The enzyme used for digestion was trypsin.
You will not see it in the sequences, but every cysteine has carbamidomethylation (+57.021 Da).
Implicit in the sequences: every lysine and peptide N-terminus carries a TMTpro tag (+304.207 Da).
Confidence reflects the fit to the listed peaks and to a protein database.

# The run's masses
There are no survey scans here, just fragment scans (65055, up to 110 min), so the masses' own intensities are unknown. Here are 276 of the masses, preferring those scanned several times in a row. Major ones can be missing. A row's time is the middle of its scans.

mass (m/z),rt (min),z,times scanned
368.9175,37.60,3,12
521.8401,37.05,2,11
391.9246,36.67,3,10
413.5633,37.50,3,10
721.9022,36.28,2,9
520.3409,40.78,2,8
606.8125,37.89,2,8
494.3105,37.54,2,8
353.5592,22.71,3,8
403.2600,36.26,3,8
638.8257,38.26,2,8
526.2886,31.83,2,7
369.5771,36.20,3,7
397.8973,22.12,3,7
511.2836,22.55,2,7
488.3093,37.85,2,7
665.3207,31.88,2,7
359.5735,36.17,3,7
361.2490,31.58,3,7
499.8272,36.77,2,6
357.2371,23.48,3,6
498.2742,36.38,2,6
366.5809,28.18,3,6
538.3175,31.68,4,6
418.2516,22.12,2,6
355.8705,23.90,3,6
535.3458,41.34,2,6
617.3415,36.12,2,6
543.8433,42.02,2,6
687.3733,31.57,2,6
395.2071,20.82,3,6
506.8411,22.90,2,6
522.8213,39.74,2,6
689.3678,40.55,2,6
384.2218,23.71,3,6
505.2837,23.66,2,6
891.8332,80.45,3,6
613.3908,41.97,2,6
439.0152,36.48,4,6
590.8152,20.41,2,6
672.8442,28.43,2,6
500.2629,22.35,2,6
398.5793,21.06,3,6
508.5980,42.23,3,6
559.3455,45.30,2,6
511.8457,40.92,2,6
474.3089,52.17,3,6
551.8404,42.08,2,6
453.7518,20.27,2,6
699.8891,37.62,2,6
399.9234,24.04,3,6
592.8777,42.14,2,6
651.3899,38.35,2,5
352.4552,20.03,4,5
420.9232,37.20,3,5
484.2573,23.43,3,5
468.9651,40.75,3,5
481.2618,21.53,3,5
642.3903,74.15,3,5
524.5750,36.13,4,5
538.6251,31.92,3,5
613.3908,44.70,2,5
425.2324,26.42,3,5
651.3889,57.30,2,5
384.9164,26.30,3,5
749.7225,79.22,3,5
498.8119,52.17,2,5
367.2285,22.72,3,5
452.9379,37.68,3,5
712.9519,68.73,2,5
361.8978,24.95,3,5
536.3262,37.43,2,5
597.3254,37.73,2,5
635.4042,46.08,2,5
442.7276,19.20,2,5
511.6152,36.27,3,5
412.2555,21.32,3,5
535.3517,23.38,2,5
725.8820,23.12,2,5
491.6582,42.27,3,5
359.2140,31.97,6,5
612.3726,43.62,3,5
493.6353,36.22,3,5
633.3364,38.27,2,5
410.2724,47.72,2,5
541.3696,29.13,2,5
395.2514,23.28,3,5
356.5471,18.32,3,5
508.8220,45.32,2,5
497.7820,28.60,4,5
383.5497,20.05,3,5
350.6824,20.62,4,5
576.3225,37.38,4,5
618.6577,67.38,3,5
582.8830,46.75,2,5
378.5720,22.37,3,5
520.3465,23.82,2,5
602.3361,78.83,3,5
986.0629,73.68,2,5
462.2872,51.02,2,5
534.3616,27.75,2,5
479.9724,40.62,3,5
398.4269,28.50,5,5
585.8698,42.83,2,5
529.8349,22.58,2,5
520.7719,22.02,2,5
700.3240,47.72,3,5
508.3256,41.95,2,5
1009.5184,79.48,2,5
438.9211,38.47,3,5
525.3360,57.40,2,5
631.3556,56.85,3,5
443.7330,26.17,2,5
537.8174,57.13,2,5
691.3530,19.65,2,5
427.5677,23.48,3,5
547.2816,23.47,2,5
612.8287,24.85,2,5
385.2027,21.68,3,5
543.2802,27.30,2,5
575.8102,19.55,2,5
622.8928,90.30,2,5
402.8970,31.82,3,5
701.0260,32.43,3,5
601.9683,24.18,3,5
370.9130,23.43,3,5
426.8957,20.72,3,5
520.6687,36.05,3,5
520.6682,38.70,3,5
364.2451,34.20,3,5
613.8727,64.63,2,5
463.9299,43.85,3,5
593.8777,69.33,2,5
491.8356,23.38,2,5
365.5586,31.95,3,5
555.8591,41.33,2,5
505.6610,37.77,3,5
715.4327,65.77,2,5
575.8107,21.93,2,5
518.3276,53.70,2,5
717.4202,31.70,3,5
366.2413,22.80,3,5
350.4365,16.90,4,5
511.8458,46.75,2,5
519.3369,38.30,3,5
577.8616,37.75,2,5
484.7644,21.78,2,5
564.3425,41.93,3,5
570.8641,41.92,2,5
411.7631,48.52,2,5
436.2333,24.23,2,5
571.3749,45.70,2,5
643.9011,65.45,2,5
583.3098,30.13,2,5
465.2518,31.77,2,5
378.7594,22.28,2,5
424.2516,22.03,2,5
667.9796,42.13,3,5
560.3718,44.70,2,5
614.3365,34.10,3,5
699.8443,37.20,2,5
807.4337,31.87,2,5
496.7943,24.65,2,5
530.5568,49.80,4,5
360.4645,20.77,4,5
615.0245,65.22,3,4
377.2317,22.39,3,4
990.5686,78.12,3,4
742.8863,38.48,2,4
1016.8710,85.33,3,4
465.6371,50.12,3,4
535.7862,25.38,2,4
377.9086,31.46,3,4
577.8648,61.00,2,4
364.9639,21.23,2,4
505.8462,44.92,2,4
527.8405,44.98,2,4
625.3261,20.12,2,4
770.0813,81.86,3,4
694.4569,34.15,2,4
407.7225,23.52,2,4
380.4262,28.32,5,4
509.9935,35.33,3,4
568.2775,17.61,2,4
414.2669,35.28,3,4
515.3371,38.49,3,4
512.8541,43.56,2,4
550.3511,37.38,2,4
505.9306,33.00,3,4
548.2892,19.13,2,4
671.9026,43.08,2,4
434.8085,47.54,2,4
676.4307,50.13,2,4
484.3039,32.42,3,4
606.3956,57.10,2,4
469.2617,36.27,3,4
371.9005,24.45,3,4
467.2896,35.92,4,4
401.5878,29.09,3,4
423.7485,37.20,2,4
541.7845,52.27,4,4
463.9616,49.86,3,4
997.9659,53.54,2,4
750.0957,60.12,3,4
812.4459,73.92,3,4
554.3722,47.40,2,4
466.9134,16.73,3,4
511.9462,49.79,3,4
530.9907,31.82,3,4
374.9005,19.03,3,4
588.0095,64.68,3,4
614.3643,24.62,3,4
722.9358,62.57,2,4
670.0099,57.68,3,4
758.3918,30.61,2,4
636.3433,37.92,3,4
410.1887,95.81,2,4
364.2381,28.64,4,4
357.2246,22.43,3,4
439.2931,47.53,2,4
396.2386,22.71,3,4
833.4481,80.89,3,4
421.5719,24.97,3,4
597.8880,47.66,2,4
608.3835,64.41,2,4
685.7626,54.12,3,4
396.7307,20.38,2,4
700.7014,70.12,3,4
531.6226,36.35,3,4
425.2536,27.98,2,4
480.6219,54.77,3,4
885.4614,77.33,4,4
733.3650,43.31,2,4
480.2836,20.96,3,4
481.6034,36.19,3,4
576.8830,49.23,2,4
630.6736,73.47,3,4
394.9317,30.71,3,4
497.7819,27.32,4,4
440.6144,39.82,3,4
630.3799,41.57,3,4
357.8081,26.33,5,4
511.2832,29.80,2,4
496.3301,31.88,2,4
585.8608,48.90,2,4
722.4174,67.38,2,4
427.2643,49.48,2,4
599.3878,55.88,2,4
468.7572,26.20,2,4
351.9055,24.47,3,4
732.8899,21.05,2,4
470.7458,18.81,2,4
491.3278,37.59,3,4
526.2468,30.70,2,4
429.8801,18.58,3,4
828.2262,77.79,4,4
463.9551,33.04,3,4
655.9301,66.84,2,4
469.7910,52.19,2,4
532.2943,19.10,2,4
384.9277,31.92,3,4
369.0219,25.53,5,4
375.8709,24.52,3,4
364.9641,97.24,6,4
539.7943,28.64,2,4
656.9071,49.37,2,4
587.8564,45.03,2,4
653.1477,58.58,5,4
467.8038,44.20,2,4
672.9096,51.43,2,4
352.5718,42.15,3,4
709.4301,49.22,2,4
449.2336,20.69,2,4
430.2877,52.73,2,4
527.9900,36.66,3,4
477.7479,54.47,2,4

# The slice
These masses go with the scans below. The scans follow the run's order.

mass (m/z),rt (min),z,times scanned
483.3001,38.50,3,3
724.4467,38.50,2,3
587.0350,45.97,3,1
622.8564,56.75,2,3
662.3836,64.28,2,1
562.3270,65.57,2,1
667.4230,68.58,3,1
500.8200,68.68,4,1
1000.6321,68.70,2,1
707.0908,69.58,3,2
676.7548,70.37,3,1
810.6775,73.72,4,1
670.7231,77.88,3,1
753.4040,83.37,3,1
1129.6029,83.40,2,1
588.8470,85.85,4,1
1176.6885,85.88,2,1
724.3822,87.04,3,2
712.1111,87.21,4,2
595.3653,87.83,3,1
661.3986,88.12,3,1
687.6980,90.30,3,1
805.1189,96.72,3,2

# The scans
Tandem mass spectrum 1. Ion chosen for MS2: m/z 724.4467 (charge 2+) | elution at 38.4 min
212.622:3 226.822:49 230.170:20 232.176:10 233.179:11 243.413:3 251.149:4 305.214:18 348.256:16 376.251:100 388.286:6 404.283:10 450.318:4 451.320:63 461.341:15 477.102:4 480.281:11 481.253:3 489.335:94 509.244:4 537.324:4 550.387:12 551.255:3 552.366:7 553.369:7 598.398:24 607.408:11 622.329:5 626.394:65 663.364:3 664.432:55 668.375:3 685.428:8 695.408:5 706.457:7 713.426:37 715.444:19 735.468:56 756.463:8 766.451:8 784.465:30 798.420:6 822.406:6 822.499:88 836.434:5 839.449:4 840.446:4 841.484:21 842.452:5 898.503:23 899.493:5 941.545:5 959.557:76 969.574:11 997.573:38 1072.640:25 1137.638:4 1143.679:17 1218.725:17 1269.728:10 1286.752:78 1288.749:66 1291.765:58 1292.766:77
Top candidate: AIHSAGGVK
Conf.: 0.99
What each peak is: 451.320 -> y1; 550.387 -> y2; 607.408 -> y3; 664.432 -> y4; 735.468 -> y5; 822.499 -> y6; 959.557 -> y7; 480.281 -> y7++; 1072.640 -> y8; 376.251 -> b1; 489.335 -> b2; 626.394 -> b3; 713.426 -> b4; 784.465 -> b5; 841.484 -> b6; 898.503 -> b7; 997.573 -> b8; 941.545 -> y7-H2O; 766.451 -> b5-H2O; 348.256 -> a1; 461.341 -> a2; 598.398 -> a3; 685.428 -> a4; 756.463 -> a5; 969.574 -> a8; 715.444 -> precursor-H2O++; 251.149 -> IH internal; 305.214 -> tag ion

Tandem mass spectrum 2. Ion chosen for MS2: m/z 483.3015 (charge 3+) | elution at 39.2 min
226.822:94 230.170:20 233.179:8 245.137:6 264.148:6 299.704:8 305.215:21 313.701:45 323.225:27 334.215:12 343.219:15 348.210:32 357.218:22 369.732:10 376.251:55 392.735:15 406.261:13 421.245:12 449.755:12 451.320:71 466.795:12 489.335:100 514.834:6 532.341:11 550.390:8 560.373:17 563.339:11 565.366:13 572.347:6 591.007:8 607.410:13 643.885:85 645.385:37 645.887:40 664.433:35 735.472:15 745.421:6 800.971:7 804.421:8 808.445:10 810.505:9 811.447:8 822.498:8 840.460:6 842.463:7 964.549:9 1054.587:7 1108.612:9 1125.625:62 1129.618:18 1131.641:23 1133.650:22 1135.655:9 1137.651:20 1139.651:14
The same neutral mass as scan 1, at another charge. Recurring here: that scan's b1, b2, y1, y2, y3, y4, y5 and y6.
Top candidate: AIHSAGGVK
Conf.: 0.99
What each peak is: 451.320 -> y1; 550.390 -> y2; 607.410 -> y3; 664.433 -> y4; 735.472 -> y5; 822.498 -> y6; 376.251 -> b1; 489.335 -> b2; 313.701 -> b3++; 357.218 -> b4++; 392.735 -> b5++; 421.245 -> b6++; 449.755 -> b7++; 348.210 -> b4-H2O++; 305.215 -> tag ion

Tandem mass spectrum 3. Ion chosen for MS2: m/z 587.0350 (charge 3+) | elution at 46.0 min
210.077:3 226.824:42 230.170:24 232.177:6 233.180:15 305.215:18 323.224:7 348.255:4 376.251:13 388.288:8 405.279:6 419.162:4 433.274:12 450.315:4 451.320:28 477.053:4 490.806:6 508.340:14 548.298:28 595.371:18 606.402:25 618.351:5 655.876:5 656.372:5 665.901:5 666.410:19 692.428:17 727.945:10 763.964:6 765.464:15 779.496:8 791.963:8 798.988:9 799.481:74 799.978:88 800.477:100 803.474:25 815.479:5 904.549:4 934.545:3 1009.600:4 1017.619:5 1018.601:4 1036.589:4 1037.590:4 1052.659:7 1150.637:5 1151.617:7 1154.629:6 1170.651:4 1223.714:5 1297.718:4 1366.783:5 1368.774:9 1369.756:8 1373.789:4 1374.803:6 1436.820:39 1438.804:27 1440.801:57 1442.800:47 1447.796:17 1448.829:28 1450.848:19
Top candidate: AGDKLASGK
Conf.: 0.99
What each peak is: 451.320 -> y1; 508.340 -> y2; 595.371 -> y3; 666.410 -> y4; 779.496 -> y5; 606.402 -> y6++; 692.428 -> y8++; 376.251 -> b1; 433.274 -> b2; 548.298 -> b3; 490.806 -> b4++; 348.255 -> a1; 405.279 -> a2; 305.215 -> tag ion

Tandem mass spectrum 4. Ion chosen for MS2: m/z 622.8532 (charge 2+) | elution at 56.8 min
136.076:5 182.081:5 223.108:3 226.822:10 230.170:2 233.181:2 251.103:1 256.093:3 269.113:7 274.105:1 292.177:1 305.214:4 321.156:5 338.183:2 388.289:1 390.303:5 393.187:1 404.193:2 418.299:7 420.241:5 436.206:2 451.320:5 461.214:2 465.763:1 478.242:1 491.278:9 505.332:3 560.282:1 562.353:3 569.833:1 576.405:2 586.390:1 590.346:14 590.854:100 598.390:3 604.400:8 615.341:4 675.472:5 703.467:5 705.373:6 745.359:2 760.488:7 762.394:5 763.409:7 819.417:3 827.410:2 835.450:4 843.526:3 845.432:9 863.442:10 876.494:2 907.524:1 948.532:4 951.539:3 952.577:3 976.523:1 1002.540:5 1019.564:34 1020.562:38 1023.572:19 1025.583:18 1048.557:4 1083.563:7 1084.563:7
Top candidate: ISVVGM[Oxidation]YR
Conf.: 0.90
What each peak is: 338.183 -> y2; 321.156 -> y5++; 827.410 -> y7; 418.299 -> b1; 505.332 -> b2; 604.400 -> b3; 703.467 -> b4; 760.488 -> b5; 907.524 -> b6; 478.242 -> y4-CH4SO; 763.409 -> y7-CH4SO; 586.390 -> b3-H2O; 843.526 -> b6-CH4SO; 390.303 -> a1; 576.405 -> a3; 675.472 -> a4; 590.854 -> precursor-CH4SO++; 136.076 -> imm Y; 305.214 -> tag ion

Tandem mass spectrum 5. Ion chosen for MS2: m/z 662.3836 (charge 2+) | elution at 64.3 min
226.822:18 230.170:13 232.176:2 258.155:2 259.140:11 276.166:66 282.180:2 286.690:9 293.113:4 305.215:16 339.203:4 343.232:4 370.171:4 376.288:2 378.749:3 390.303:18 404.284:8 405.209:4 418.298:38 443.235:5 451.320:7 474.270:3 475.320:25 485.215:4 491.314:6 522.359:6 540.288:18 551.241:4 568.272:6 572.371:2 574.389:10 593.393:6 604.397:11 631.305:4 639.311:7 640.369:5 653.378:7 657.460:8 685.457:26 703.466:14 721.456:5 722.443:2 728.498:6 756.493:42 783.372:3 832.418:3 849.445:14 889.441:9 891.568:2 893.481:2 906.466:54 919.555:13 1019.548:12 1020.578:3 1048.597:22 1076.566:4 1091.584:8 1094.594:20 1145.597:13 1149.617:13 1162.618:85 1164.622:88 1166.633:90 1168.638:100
Top candidate: LGPLAYETR
Conf.: 0.99
What each peak is: 276.166 -> y2; 405.209 -> y3; 568.272 -> y4; 639.311 -> y5; 849.445 -> y7; 906.466 -> y8; 418.298 -> b1; 475.320 -> b2; 572.371 -> b3; 685.457 -> b4; 756.493 -> b5; 919.555 -> b6; 1048.597 -> b7; 258.155 -> y2-H2O; 259.140 -> y2-NH3; 551.241 -> y4-NH3; 832.418 -> y7-NH3; 889.441 -> y8-NH3; 390.303 -> a1; 657.460 -> a4; 728.498 -> a5; 653.378 -> precursor-H2O++; 282.180 -> PLA internal; 339.203 -> GPLA internal; 305.215 -> tag ion

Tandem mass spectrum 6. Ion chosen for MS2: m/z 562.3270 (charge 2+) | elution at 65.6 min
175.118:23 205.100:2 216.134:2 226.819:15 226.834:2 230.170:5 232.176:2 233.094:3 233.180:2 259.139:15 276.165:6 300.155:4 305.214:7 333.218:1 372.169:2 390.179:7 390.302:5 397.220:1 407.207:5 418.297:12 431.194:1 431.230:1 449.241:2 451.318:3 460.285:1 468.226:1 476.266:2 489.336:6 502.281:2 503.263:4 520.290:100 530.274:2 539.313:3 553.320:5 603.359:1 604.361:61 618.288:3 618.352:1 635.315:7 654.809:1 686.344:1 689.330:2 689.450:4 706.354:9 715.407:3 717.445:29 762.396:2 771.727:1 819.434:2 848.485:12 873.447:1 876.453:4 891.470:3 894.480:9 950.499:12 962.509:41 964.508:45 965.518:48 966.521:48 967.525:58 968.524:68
Top candidate: LADIMTR
Conf.: 0.99
What each peak is: 175.118 -> y1; 276.165 -> y2; 407.207 -> y3; 520.290 -> y4; 635.315 -> y5; 706.354 -> y6; 418.297 -> b1; 489.336 -> b2; 604.361 -> b3; 717.445 -> b4; 848.485 -> b5; 259.139 -> y2-NH3; 390.179 -> y3-NH3; 502.281 -> y4-H2O; 503.263 -> y4-NH3; 618.288 -> y5-NH3; 689.330 -> y6-NH3; 390.302 -> a1; 689.450 -> a4; 553.320 -> precursor-H2O++; 205.100 -> MT-CO internal; 233.094 -> MT internal; 300.155 -> ADI internal; 431.194 -> ADIM internal; 305.214 -> tag ion

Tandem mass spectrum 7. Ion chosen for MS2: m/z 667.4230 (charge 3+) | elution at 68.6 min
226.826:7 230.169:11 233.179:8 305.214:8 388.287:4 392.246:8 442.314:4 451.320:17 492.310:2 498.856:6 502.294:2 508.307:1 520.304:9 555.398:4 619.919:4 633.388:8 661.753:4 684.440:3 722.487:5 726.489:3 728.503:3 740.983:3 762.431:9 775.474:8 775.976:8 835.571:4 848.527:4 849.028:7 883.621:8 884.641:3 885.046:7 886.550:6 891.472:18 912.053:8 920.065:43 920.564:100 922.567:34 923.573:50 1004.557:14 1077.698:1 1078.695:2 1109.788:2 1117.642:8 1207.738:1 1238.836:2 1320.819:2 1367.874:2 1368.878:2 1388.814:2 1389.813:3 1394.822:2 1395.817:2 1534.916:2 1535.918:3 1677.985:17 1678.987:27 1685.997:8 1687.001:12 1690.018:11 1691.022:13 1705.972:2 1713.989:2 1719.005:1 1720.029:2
Top candidate: SQLEEIIKK
Conf.: 0.99
What each peak is: 451.320 -> y1; 883.621 -> y2; 442.314 -> y2++; 498.856 -> y3++; 1109.788 -> y4; 555.398 -> y4++; 1238.836 -> y5; 619.919 -> y5++; 1367.874 -> y6; 684.440 -> y6++; 740.983 -> y7++; 392.246 -> b1; 520.304 -> b2; 633.388 -> b3; 762.431 -> b4; 891.472 -> b5; 1004.557 -> b6; 1117.642 -> b7; 775.474 -> b8++; 502.294 -> b2-H2O; 492.310 -> a2; 661.753 -> precursor-NH3+++; 305.214 -> tag ion; 775.976 -> b8++ M+1; 1368.878 -> y6 M+1

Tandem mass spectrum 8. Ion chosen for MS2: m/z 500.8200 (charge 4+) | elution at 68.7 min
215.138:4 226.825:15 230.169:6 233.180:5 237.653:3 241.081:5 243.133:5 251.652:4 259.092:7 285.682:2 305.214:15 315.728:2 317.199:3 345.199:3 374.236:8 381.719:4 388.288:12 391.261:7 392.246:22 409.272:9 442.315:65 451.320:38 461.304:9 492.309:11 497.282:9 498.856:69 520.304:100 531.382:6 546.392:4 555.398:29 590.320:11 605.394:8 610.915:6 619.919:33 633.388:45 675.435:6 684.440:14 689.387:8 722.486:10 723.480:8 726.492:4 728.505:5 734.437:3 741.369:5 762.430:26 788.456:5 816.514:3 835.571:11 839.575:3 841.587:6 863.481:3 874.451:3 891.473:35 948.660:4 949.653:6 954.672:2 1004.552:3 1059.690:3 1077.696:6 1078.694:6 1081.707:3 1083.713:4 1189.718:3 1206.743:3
The same neutral mass as scan 7, at another charge and at about the same time. The peaks in common include scan 7's b5, b6, y1, y2++, y3++, y4++, y5++ and y6++.
Top candidate: SQLEEIIKK
Conf.: 0.99
What each peak is: 451.320 -> y1; 442.315 -> y2++; 498.856 -> y3++; 555.398 -> y4++; 619.919 -> y5++; 684.440 -> y6++; 392.246 -> b1; 520.304 -> b2; 633.388 -> b3; 762.430 -> b4; 891.473 -> b5; 1004.552 -> b6; 610.915 -> y5-H2O++; 675.435 -> y6-H2O++; 874.451 -> b5-NH3; 492.309 -> a2; 605.394 -> a3; 734.437 -> a4; 863.481 -> a5; 215.138 -> LE-CO internal; 241.081 -> EE-H2O internal; 243.133 -> LE internal; 259.092 -> EE internal; 546.392 -> IK internal; 305.214 -> tag ion

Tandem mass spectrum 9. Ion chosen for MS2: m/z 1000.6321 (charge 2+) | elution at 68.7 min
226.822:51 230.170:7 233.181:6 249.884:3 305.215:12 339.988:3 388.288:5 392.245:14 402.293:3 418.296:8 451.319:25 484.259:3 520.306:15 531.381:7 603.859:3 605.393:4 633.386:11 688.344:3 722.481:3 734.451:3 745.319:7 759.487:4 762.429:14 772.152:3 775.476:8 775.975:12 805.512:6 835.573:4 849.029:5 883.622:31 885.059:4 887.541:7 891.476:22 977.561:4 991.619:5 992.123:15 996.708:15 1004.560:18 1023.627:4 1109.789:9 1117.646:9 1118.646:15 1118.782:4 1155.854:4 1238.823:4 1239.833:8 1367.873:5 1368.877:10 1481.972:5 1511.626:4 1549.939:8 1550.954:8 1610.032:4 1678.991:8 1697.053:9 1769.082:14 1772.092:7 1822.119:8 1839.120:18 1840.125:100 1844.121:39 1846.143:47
Same neutral mass as scan 8, in a different charge state and at about the same time. Recurring here: that scan's b1, b2, b3, b4, b5, b6 and y1.
Top candidate: SQLEEIIKK
Conf.: 0.99
What each peak is: 451.319 -> y1; 883.622 -> y2; 996.708 -> y3; 1109.789 -> y4; 1238.823 -> y5; 1367.873 -> y6; 392.245 -> b1; 520.306 -> b2; 633.386 -> b3; 762.429 -> b4; 891.476 -> b5; 1004.560 -> b6; 1117.646 -> b7; 1549.939 -> b8; 775.476 -> b8++; 605.393 -> a3; 991.619 -> precursor-H2O++; 992.123 -> precursor-NH3++; 305.215 -> tag ion; 775.975 -> b8++ M+1; 1550.954 -> b8 M+1

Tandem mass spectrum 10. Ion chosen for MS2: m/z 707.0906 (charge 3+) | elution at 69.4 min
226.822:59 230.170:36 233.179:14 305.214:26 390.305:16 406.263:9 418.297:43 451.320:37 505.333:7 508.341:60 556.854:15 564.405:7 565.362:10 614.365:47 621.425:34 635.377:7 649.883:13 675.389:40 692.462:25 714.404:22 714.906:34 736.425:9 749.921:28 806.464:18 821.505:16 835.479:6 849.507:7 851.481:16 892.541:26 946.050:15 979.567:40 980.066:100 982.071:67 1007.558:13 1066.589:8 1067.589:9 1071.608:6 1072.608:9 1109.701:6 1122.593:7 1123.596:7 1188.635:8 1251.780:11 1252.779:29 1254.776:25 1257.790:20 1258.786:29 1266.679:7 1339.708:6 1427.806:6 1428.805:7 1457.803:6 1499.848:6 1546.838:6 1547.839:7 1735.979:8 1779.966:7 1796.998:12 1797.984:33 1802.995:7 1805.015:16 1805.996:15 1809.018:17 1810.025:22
Top candidate: IFKDDAEALGK
Conf.: 0.99
What each peak is: 451.320 -> y1; 508.341 -> y2; 621.425 -> y3; 692.462 -> y4; 821.505 -> y5; 892.541 -> y6; 1122.593 -> y8; 851.481 -> y10++; 418.297 -> b1; 565.362 -> b2; 556.854 -> b4++; 614.365 -> b5++; 649.883 -> b6++; 1427.806 -> b7; 714.404 -> b7++; 749.921 -> b8++; 806.464 -> b9++; 390.305 -> a1; 305.214 -> tag ion; 714.906 -> b7++ M+1; 1123.596 -> y8 M+1; 1428.805 -> b7 M+1

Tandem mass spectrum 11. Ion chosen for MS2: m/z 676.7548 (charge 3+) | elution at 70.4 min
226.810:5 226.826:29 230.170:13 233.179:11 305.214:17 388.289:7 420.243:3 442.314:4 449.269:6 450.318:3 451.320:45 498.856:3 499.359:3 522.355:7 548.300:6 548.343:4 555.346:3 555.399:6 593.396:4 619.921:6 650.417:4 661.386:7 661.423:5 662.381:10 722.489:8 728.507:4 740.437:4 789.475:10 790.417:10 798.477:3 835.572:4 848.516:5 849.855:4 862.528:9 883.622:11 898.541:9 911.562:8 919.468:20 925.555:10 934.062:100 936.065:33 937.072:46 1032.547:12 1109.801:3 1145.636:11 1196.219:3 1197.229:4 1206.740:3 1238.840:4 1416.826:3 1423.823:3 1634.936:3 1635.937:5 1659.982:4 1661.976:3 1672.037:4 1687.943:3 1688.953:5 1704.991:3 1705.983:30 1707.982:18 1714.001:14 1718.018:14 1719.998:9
Compared with scan 8, this peptide measures about 27.99 Da heavier. Recurring here: scan 8's y1, y2++, y3++, y4++ and y5++. Shifted by that mass: that scan's b1 to 420.243, b2 to 548.300, b3 to 661.386, b4 to 790.417, b5 to 919.468.
Top candidate: S[Formyl]QLEEIIKK
Conf.: 0.90
What each peak is: 451.320 -> y1; 883.622 -> y2; 442.314 -> y2++; 498.856 -> y3++; 1109.801 -> y4; 555.399 -> y4++; 1238.840 -> y5; 619.921 -> y5++; 420.243 -> b1; 548.300 -> b2; 661.386 -> b3; 790.417 -> b4; 919.468 -> b5; 1032.547 -> b6; 1145.636 -> b7; 789.475 -> b8++; 305.214 -> tag ion; 499.359 -> y3++ M+1

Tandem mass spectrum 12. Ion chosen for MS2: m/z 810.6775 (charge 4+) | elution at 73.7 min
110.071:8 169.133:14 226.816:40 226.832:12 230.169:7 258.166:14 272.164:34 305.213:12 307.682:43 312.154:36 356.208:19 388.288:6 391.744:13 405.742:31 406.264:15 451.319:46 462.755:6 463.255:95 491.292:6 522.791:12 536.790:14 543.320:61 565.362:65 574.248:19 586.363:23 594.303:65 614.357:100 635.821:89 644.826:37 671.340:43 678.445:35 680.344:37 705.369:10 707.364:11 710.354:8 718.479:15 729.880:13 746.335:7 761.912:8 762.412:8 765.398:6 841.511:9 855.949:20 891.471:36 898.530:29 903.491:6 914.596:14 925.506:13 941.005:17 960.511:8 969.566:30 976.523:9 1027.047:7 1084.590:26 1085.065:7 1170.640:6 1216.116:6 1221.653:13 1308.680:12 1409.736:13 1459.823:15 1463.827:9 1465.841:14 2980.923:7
Top candidate: THAPVDFDTAVASTITSHDAGYINK
Conf.: 0.99
What each peak is: 451.319 -> y1; 565.362 -> y2; 678.445 -> y3; 841.511 -> y4; 898.530 -> y5; 969.566 -> y6; 1084.590 -> y7; 1221.653 -> y8; 1308.680 -> y9; 1409.736 -> y10; 705.369 -> y10++; 761.912 -> y11++; 855.949 -> y13++; 891.471 -> y14++; 941.005 -> y15++; 976.523 -> y16++; 1027.047 -> y17++; 406.264 -> b1; 543.320 -> b2; 272.164 -> b2++; 614.357 -> b3; 307.682 -> b3++; 356.208 -> b4++; 405.742 -> b5++; 925.506 -> b6; 463.255 -> b6++; 536.790 -> b7++; 594.303 -> b8++; 644.826 -> b9++; 680.344 -> b10++; 729.880 -> b11++; 765.398 -> b12++; 635.821 -> b9-H2O++; 671.340 -> b10-H2O++; 586.363 -> a3; 312.154 -> PVD internal; 574.248 -> PVDFD internal; 110.071 -> imm H; 305.213 -> tag ion; 762.412 -> y11++ M+1

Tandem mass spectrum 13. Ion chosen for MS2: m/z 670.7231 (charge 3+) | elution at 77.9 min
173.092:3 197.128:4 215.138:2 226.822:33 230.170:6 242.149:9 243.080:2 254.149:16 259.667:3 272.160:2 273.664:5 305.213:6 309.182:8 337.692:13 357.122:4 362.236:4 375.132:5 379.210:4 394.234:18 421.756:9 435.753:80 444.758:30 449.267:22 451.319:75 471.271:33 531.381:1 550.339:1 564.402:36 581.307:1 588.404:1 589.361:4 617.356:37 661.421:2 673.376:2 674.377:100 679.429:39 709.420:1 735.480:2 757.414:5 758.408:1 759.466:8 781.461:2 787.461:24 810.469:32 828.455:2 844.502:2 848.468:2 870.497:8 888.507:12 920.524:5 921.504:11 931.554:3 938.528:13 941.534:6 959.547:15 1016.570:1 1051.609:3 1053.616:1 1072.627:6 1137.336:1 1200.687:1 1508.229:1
Top candidate: GSPAGITALQMDIK
Conf.: 0.99
What each peak is: 451.319 -> y1; 564.402 -> y2; 679.429 -> y3; 810.469 -> y4; 938.528 -> y5; 1051.609 -> y6; 362.236 -> b1; 449.267 -> b2; 617.356 -> b4; 674.377 -> b5; 787.461 -> b6; 888.507 -> b7; 959.547 -> b8; 1072.627 -> b9; 1200.687 -> b10; 661.421 -> y3-H2O; 920.524 -> y5-H2O; 921.504 -> y5-NH3; 870.497 -> b7-H2O; 941.534 -> b8-H2O; 589.361 -> a4; 759.466 -> a6; 931.554 -> a8; 173.092 -> TA internal; 197.128 -> IT-H2O internal; 215.138 -> IT internal; 242.149 -> LQ internal; 254.149 -> GIT-H2O internal; 272.160 -> GIT internal; 375.132 -> QMD internal; 305.213 -> tag ion

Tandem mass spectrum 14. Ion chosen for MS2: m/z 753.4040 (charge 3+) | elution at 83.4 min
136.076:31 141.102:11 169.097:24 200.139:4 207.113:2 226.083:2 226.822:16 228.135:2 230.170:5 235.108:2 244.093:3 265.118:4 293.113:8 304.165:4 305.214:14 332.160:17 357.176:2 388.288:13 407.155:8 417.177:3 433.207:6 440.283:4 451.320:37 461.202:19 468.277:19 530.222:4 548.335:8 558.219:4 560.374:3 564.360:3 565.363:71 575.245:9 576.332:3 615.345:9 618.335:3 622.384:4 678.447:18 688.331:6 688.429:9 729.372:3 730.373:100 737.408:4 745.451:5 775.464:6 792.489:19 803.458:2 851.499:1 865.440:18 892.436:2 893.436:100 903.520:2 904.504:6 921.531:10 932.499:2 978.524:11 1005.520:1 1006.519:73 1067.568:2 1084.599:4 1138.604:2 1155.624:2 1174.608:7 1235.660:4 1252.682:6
Top candidate: YFDYIPAYENLNK
Conf.: 0.99
What each peak is: 451.320 -> y1; 565.363 -> y2; 678.447 -> y3; 792.489 -> y4; 921.531 -> y5; 1084.599 -> y6; 1155.624 -> y7; 1252.682 -> y8; 468.277 -> b1; 615.345 -> b2; 730.373 -> b3; 893.436 -> b4; 1006.519 -> b5; 1174.608 -> b7; 548.335 -> y2-NH3; 775.464 -> y4-NH3; 903.520 -> y5-H2O; 904.504 -> y5-NH3; 1067.568 -> y6-NH3; 1138.604 -> y7-NH3; 1235.660 -> y8-NH3; 618.335 -> y8-NH3++; 440.283 -> a1; 865.440 -> a4; 978.524 -> a5; 141.102 -> PA-CO internal; 169.097 -> PA internal; 200.139 -> NL-CO internal; 207.113 -> AY-CO internal; 226.083 -> EN-H2O internal; 228.135 -> NL internal; 235.108 -> AY internal; 244.093 -> EN internal; 265.118 -> YE-CO internal; 293.113 -> YE internal; 332.160 -> PAY internal; 357.176 -> ENL internal; 407.155 -> YEN internal; 461.202 -> PAYE internal; 575.245 -> PAYEN internal; 688.331 -> PAYENL internal; 136.076 -> imm Y; 305.214 -> tag ion
Another precursor seems to contribute: IAAQGPFDGVFIDGNK, 3+, precursor 753.09. Ions: 560.374 -> b3; 622.384 -> y3; 688.429 -> b4; 737.408 -> y4; 745.451 -> b5

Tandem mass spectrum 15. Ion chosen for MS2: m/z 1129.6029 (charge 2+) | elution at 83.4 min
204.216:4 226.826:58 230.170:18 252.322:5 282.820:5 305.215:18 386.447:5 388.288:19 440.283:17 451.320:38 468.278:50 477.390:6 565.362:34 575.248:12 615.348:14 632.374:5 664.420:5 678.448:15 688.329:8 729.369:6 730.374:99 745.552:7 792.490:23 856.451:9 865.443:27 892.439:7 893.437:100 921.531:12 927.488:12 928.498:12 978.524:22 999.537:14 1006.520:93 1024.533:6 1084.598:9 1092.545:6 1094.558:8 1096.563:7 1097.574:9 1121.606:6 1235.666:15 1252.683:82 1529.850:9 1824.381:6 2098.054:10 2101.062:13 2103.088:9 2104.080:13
The same neutral mass as scan 14, at another charge and at about the same time. Recurring here: scan 14's b5, y1, y2, y3, y4, y5, y6 and y8.
Top candidate: YFDYIPAYENLNK
Conf.: 0.99
What each peak is: 451.320 -> y1; 565.362 -> y2; 678.448 -> y3; 792.490 -> y4; 921.531 -> y5; 1084.598 -> y6; 1252.683 -> y8; 468.278 -> b1; 615.348 -> b2; 730.374 -> b3; 893.437 -> b4; 1006.520 -> b5; 1235.666 -> y8-NH3; 440.283 -> a1; 865.443 -> a4; 978.524 -> a5; 575.248 -> PAYEN internal; 688.329 -> PAYENL internal; 305.215 -> tag ion

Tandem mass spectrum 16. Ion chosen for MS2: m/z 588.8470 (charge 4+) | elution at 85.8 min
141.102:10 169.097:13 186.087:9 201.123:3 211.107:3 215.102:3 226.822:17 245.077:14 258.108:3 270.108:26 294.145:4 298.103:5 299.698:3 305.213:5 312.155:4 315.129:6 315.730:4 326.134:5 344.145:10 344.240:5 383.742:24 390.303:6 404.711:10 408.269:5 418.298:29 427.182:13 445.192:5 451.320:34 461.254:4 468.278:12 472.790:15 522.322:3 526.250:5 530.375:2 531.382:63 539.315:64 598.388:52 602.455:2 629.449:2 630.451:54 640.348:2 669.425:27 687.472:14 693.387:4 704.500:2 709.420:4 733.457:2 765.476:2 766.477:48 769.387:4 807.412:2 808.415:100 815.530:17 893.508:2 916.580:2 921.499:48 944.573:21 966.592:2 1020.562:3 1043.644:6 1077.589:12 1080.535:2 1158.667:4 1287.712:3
Top candidate: ILVGQEVDEVTVPAFK
Conf.: 0.99
What each peak is: 451.320 -> y1; 598.388 -> y2; 299.698 -> y2++; 669.425 -> y3; 766.477 -> y4; 383.742 -> y4++; 966.592 -> y6; 418.298 -> b1; 531.382 -> b2; 630.451 -> b3; 687.472 -> b4; 815.530 -> b5; 944.573 -> b6; 1043.644 -> b7; 1158.667 -> b8; 1287.712 -> b9; 390.303 -> a1; 602.455 -> a3; 916.580 -> a6; 141.102 -> PA-CO internal; 169.097 -> PA internal; 186.087 -> GQ internal; 201.123 -> VT internal; 215.102 -> VD internal; 245.077 -> DE internal; 258.108 -> QE internal; 315.129 -> GQE internal; 326.134 -> EVD-H2O internal; 344.145 -> EVD internal; 445.192 -> DEVT internal; 305.213 -> tag ion

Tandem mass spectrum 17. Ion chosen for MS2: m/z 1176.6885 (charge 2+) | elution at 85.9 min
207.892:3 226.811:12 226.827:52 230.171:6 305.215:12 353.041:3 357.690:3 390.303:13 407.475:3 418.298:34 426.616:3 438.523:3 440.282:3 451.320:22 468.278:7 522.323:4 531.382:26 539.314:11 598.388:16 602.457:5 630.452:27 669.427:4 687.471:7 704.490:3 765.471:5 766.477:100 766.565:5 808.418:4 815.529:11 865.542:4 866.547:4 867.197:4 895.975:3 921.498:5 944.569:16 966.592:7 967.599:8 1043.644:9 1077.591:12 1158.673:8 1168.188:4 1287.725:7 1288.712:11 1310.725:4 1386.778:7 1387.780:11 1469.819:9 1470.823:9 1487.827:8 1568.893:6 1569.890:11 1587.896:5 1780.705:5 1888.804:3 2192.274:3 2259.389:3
The same neutral mass as scan 16, at another charge and at about the same time. Recurring here: scan 16's b6, b7, b8, y1, y2, y3, y4 and y6.
Top candidate: ILVGQEVDEVTVPAFK
Conf.: 0.99
What each peak is: 451.320 -> y1; 598.388 -> y2; 669.427 -> y3; 766.477 -> y4; 865.542 -> y5; 966.592 -> y6; 418.298 -> b1; 531.382 -> b2; 630.452 -> b3; 687.471 -> b4; 815.529 -> b5; 944.569 -> b6; 1043.644 -> b7; 1158.673 -> b8; 1386.778 -> b10; 1487.827 -> b11; 1469.819 -> b11-H2O; 1568.893 -> b12-H2O; 390.303 -> a1; 602.457 -> a3; 305.215 -> tag ion; 866.547 -> y5 M+1; 967.599 -> y6 M+1; 1387.780 -> b10 M+1; 1470.823 -> b11-H2O M+1; 1569.890 -> b12-H2O M+1

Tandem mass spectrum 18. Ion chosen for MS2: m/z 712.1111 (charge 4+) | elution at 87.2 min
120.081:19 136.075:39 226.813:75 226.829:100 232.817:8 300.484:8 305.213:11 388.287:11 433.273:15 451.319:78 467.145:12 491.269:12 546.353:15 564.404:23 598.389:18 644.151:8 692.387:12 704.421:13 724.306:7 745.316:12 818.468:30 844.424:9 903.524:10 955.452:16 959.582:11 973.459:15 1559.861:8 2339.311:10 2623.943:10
Top candidate: no reliable match

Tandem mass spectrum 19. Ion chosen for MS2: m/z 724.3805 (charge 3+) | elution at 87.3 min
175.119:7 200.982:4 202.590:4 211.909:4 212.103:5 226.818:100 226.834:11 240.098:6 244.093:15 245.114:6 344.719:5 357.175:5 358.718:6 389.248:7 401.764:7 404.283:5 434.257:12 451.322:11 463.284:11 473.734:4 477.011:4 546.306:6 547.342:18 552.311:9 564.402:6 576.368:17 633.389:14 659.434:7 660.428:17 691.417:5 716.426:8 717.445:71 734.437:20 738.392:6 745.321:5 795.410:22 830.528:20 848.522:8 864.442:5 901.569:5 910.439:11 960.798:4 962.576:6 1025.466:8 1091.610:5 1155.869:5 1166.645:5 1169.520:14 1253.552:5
Top candidate: ELLGLATGSDN[Deamidated]GWYTLR
Conf.: 0.99
What each peak is: 175.119 -> y1; 389.248 -> y3; 552.311 -> y4; 738.392 -> y5; 795.410 -> y6; 910.439 -> y7; 1025.466 -> y8; 1169.520 -> y10; 434.257 -> b1; 547.342 -> b2; 660.428 -> b3; 717.445 -> b4; 830.528 -> b5; 901.569 -> b6; 1253.552 -> y11-NH3

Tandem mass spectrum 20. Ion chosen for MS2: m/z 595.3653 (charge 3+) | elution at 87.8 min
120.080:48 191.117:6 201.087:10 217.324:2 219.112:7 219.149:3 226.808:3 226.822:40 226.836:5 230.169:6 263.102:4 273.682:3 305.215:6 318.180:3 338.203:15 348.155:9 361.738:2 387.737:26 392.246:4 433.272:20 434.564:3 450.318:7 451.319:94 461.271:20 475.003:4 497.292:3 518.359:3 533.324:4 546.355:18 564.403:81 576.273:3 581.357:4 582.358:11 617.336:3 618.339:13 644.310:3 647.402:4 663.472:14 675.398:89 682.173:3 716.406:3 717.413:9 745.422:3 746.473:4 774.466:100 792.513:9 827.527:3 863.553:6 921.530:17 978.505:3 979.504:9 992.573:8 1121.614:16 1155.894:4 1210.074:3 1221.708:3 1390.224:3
Top candidate: QLEVFAEVLK
Conf.: 0.99
What each peak is: 451.319 -> y1; 564.403 -> y2; 663.472 -> y3; 792.513 -> y4; 863.553 -> y5; 433.272 -> b1; 546.355 -> b2; 675.398 -> b3; 774.466 -> b4; 921.530 -> b5; 992.573 -> b6; 1121.614 -> b7; 1221.708 -> y8-NH3; 518.359 -> a2; 647.402 -> a3; 746.473 -> a4; 191.117 -> FA-CO internal; 201.087 -> AE internal; 219.112 -> FA internal; 318.180 -> VFA internal; 348.155 -> FAE internal; 120.080 -> imm F; 305.215 -> tag ion

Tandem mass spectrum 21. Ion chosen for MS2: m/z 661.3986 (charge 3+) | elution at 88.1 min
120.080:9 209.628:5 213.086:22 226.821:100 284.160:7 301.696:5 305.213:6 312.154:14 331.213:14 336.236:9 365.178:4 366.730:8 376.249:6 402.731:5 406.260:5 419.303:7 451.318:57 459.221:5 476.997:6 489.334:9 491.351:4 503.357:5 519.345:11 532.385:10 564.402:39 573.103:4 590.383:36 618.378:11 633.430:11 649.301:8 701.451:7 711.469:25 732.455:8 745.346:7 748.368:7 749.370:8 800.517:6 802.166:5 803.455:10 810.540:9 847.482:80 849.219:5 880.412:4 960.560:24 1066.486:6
Top candidate: TIAAADLPDVFLK
Conf.: 0.99
What each peak is: 451.318 -> y1; 564.402 -> y2; 711.469 -> y3; 810.540 -> y4; 406.260 -> b1; 519.345 -> b2; 590.383 -> b3; 732.455 -> b5; 847.482 -> b6; 960.560 -> b7; 491.351 -> a2; 213.086 -> PD internal; 312.154 -> PDV internal; 459.221 -> PDVF internal; 120.080 -> imm F; 305.213 -> tag ion

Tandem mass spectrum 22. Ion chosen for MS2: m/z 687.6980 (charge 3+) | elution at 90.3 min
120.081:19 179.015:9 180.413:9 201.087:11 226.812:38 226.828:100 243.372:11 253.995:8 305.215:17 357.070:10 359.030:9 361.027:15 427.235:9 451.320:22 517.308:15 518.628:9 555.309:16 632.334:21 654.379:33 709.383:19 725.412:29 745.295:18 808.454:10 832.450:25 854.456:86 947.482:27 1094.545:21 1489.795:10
Top candidate: YSVAEIFDSIDLTQR
Conf.: 0.99
What each peak is: 517.308 -> y4; 632.334 -> y5; 832.450 -> y7; 947.482 -> y8; 1094.545 -> y9; 555.309 -> b2; 654.379 -> b3; 725.412 -> b4; 854.456 -> b5; 201.087 -> AE internal; 120.081 -> imm F; 305.215 -> tag ion

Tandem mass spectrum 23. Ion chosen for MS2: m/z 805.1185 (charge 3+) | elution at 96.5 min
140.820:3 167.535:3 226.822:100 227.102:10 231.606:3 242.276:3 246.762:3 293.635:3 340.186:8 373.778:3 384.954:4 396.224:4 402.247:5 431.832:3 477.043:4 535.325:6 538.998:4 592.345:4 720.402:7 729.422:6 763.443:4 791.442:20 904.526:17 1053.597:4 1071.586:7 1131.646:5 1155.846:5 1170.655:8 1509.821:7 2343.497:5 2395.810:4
Top candidate: VMGQALPELVDQVVEVVQR
Conf.: 0.99
What each peak is: 402.247 -> y3; 729.422 -> y6; 1071.586 -> y9; 1170.655 -> y10; 1509.821 -> y13; 535.325 -> b2; 592.345 -> b3; 720.402 -> b4; 791.442 -> b5; 904.526 -> b6; 763.443 -> a5; 340.186 -> LPE internal

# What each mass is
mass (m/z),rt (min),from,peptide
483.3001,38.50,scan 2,AIHSAGGVK
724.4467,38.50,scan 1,AIHSAGGVK
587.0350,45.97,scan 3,AGDKLASGK
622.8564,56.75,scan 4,ISVVGM[Oxidation]YR
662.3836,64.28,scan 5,LGPLAYETR
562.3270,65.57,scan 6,LADIMTR
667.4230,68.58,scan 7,SQLEEIIKK
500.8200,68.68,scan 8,SQLEEIIKK
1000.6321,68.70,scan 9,SQLEEIIKK
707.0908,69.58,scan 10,IFKDDAEALGK
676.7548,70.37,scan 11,S[Formyl]QLEEIIKK
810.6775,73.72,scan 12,THAPVDFDTAVASTITSHDAGYINK
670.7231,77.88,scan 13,GSPAGITALQMDIK
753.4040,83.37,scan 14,YFDYIPAYENLNK
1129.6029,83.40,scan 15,YFDYIPAYENLNK
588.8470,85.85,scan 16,ILVGQEVDEVTVPAFK
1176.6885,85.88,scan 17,ILVGQEVDEVTVPAFK
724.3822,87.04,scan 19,ELLGLATGSDN[Deamidated]GWYTLR
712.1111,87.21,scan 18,unlabelled
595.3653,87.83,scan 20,QLEVFAEVLK
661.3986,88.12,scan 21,TIAAADLPDVFLK
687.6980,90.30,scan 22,YSVAEIFDSIDLTQR
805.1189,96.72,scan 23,VMGQALPELVDQVVEVVQR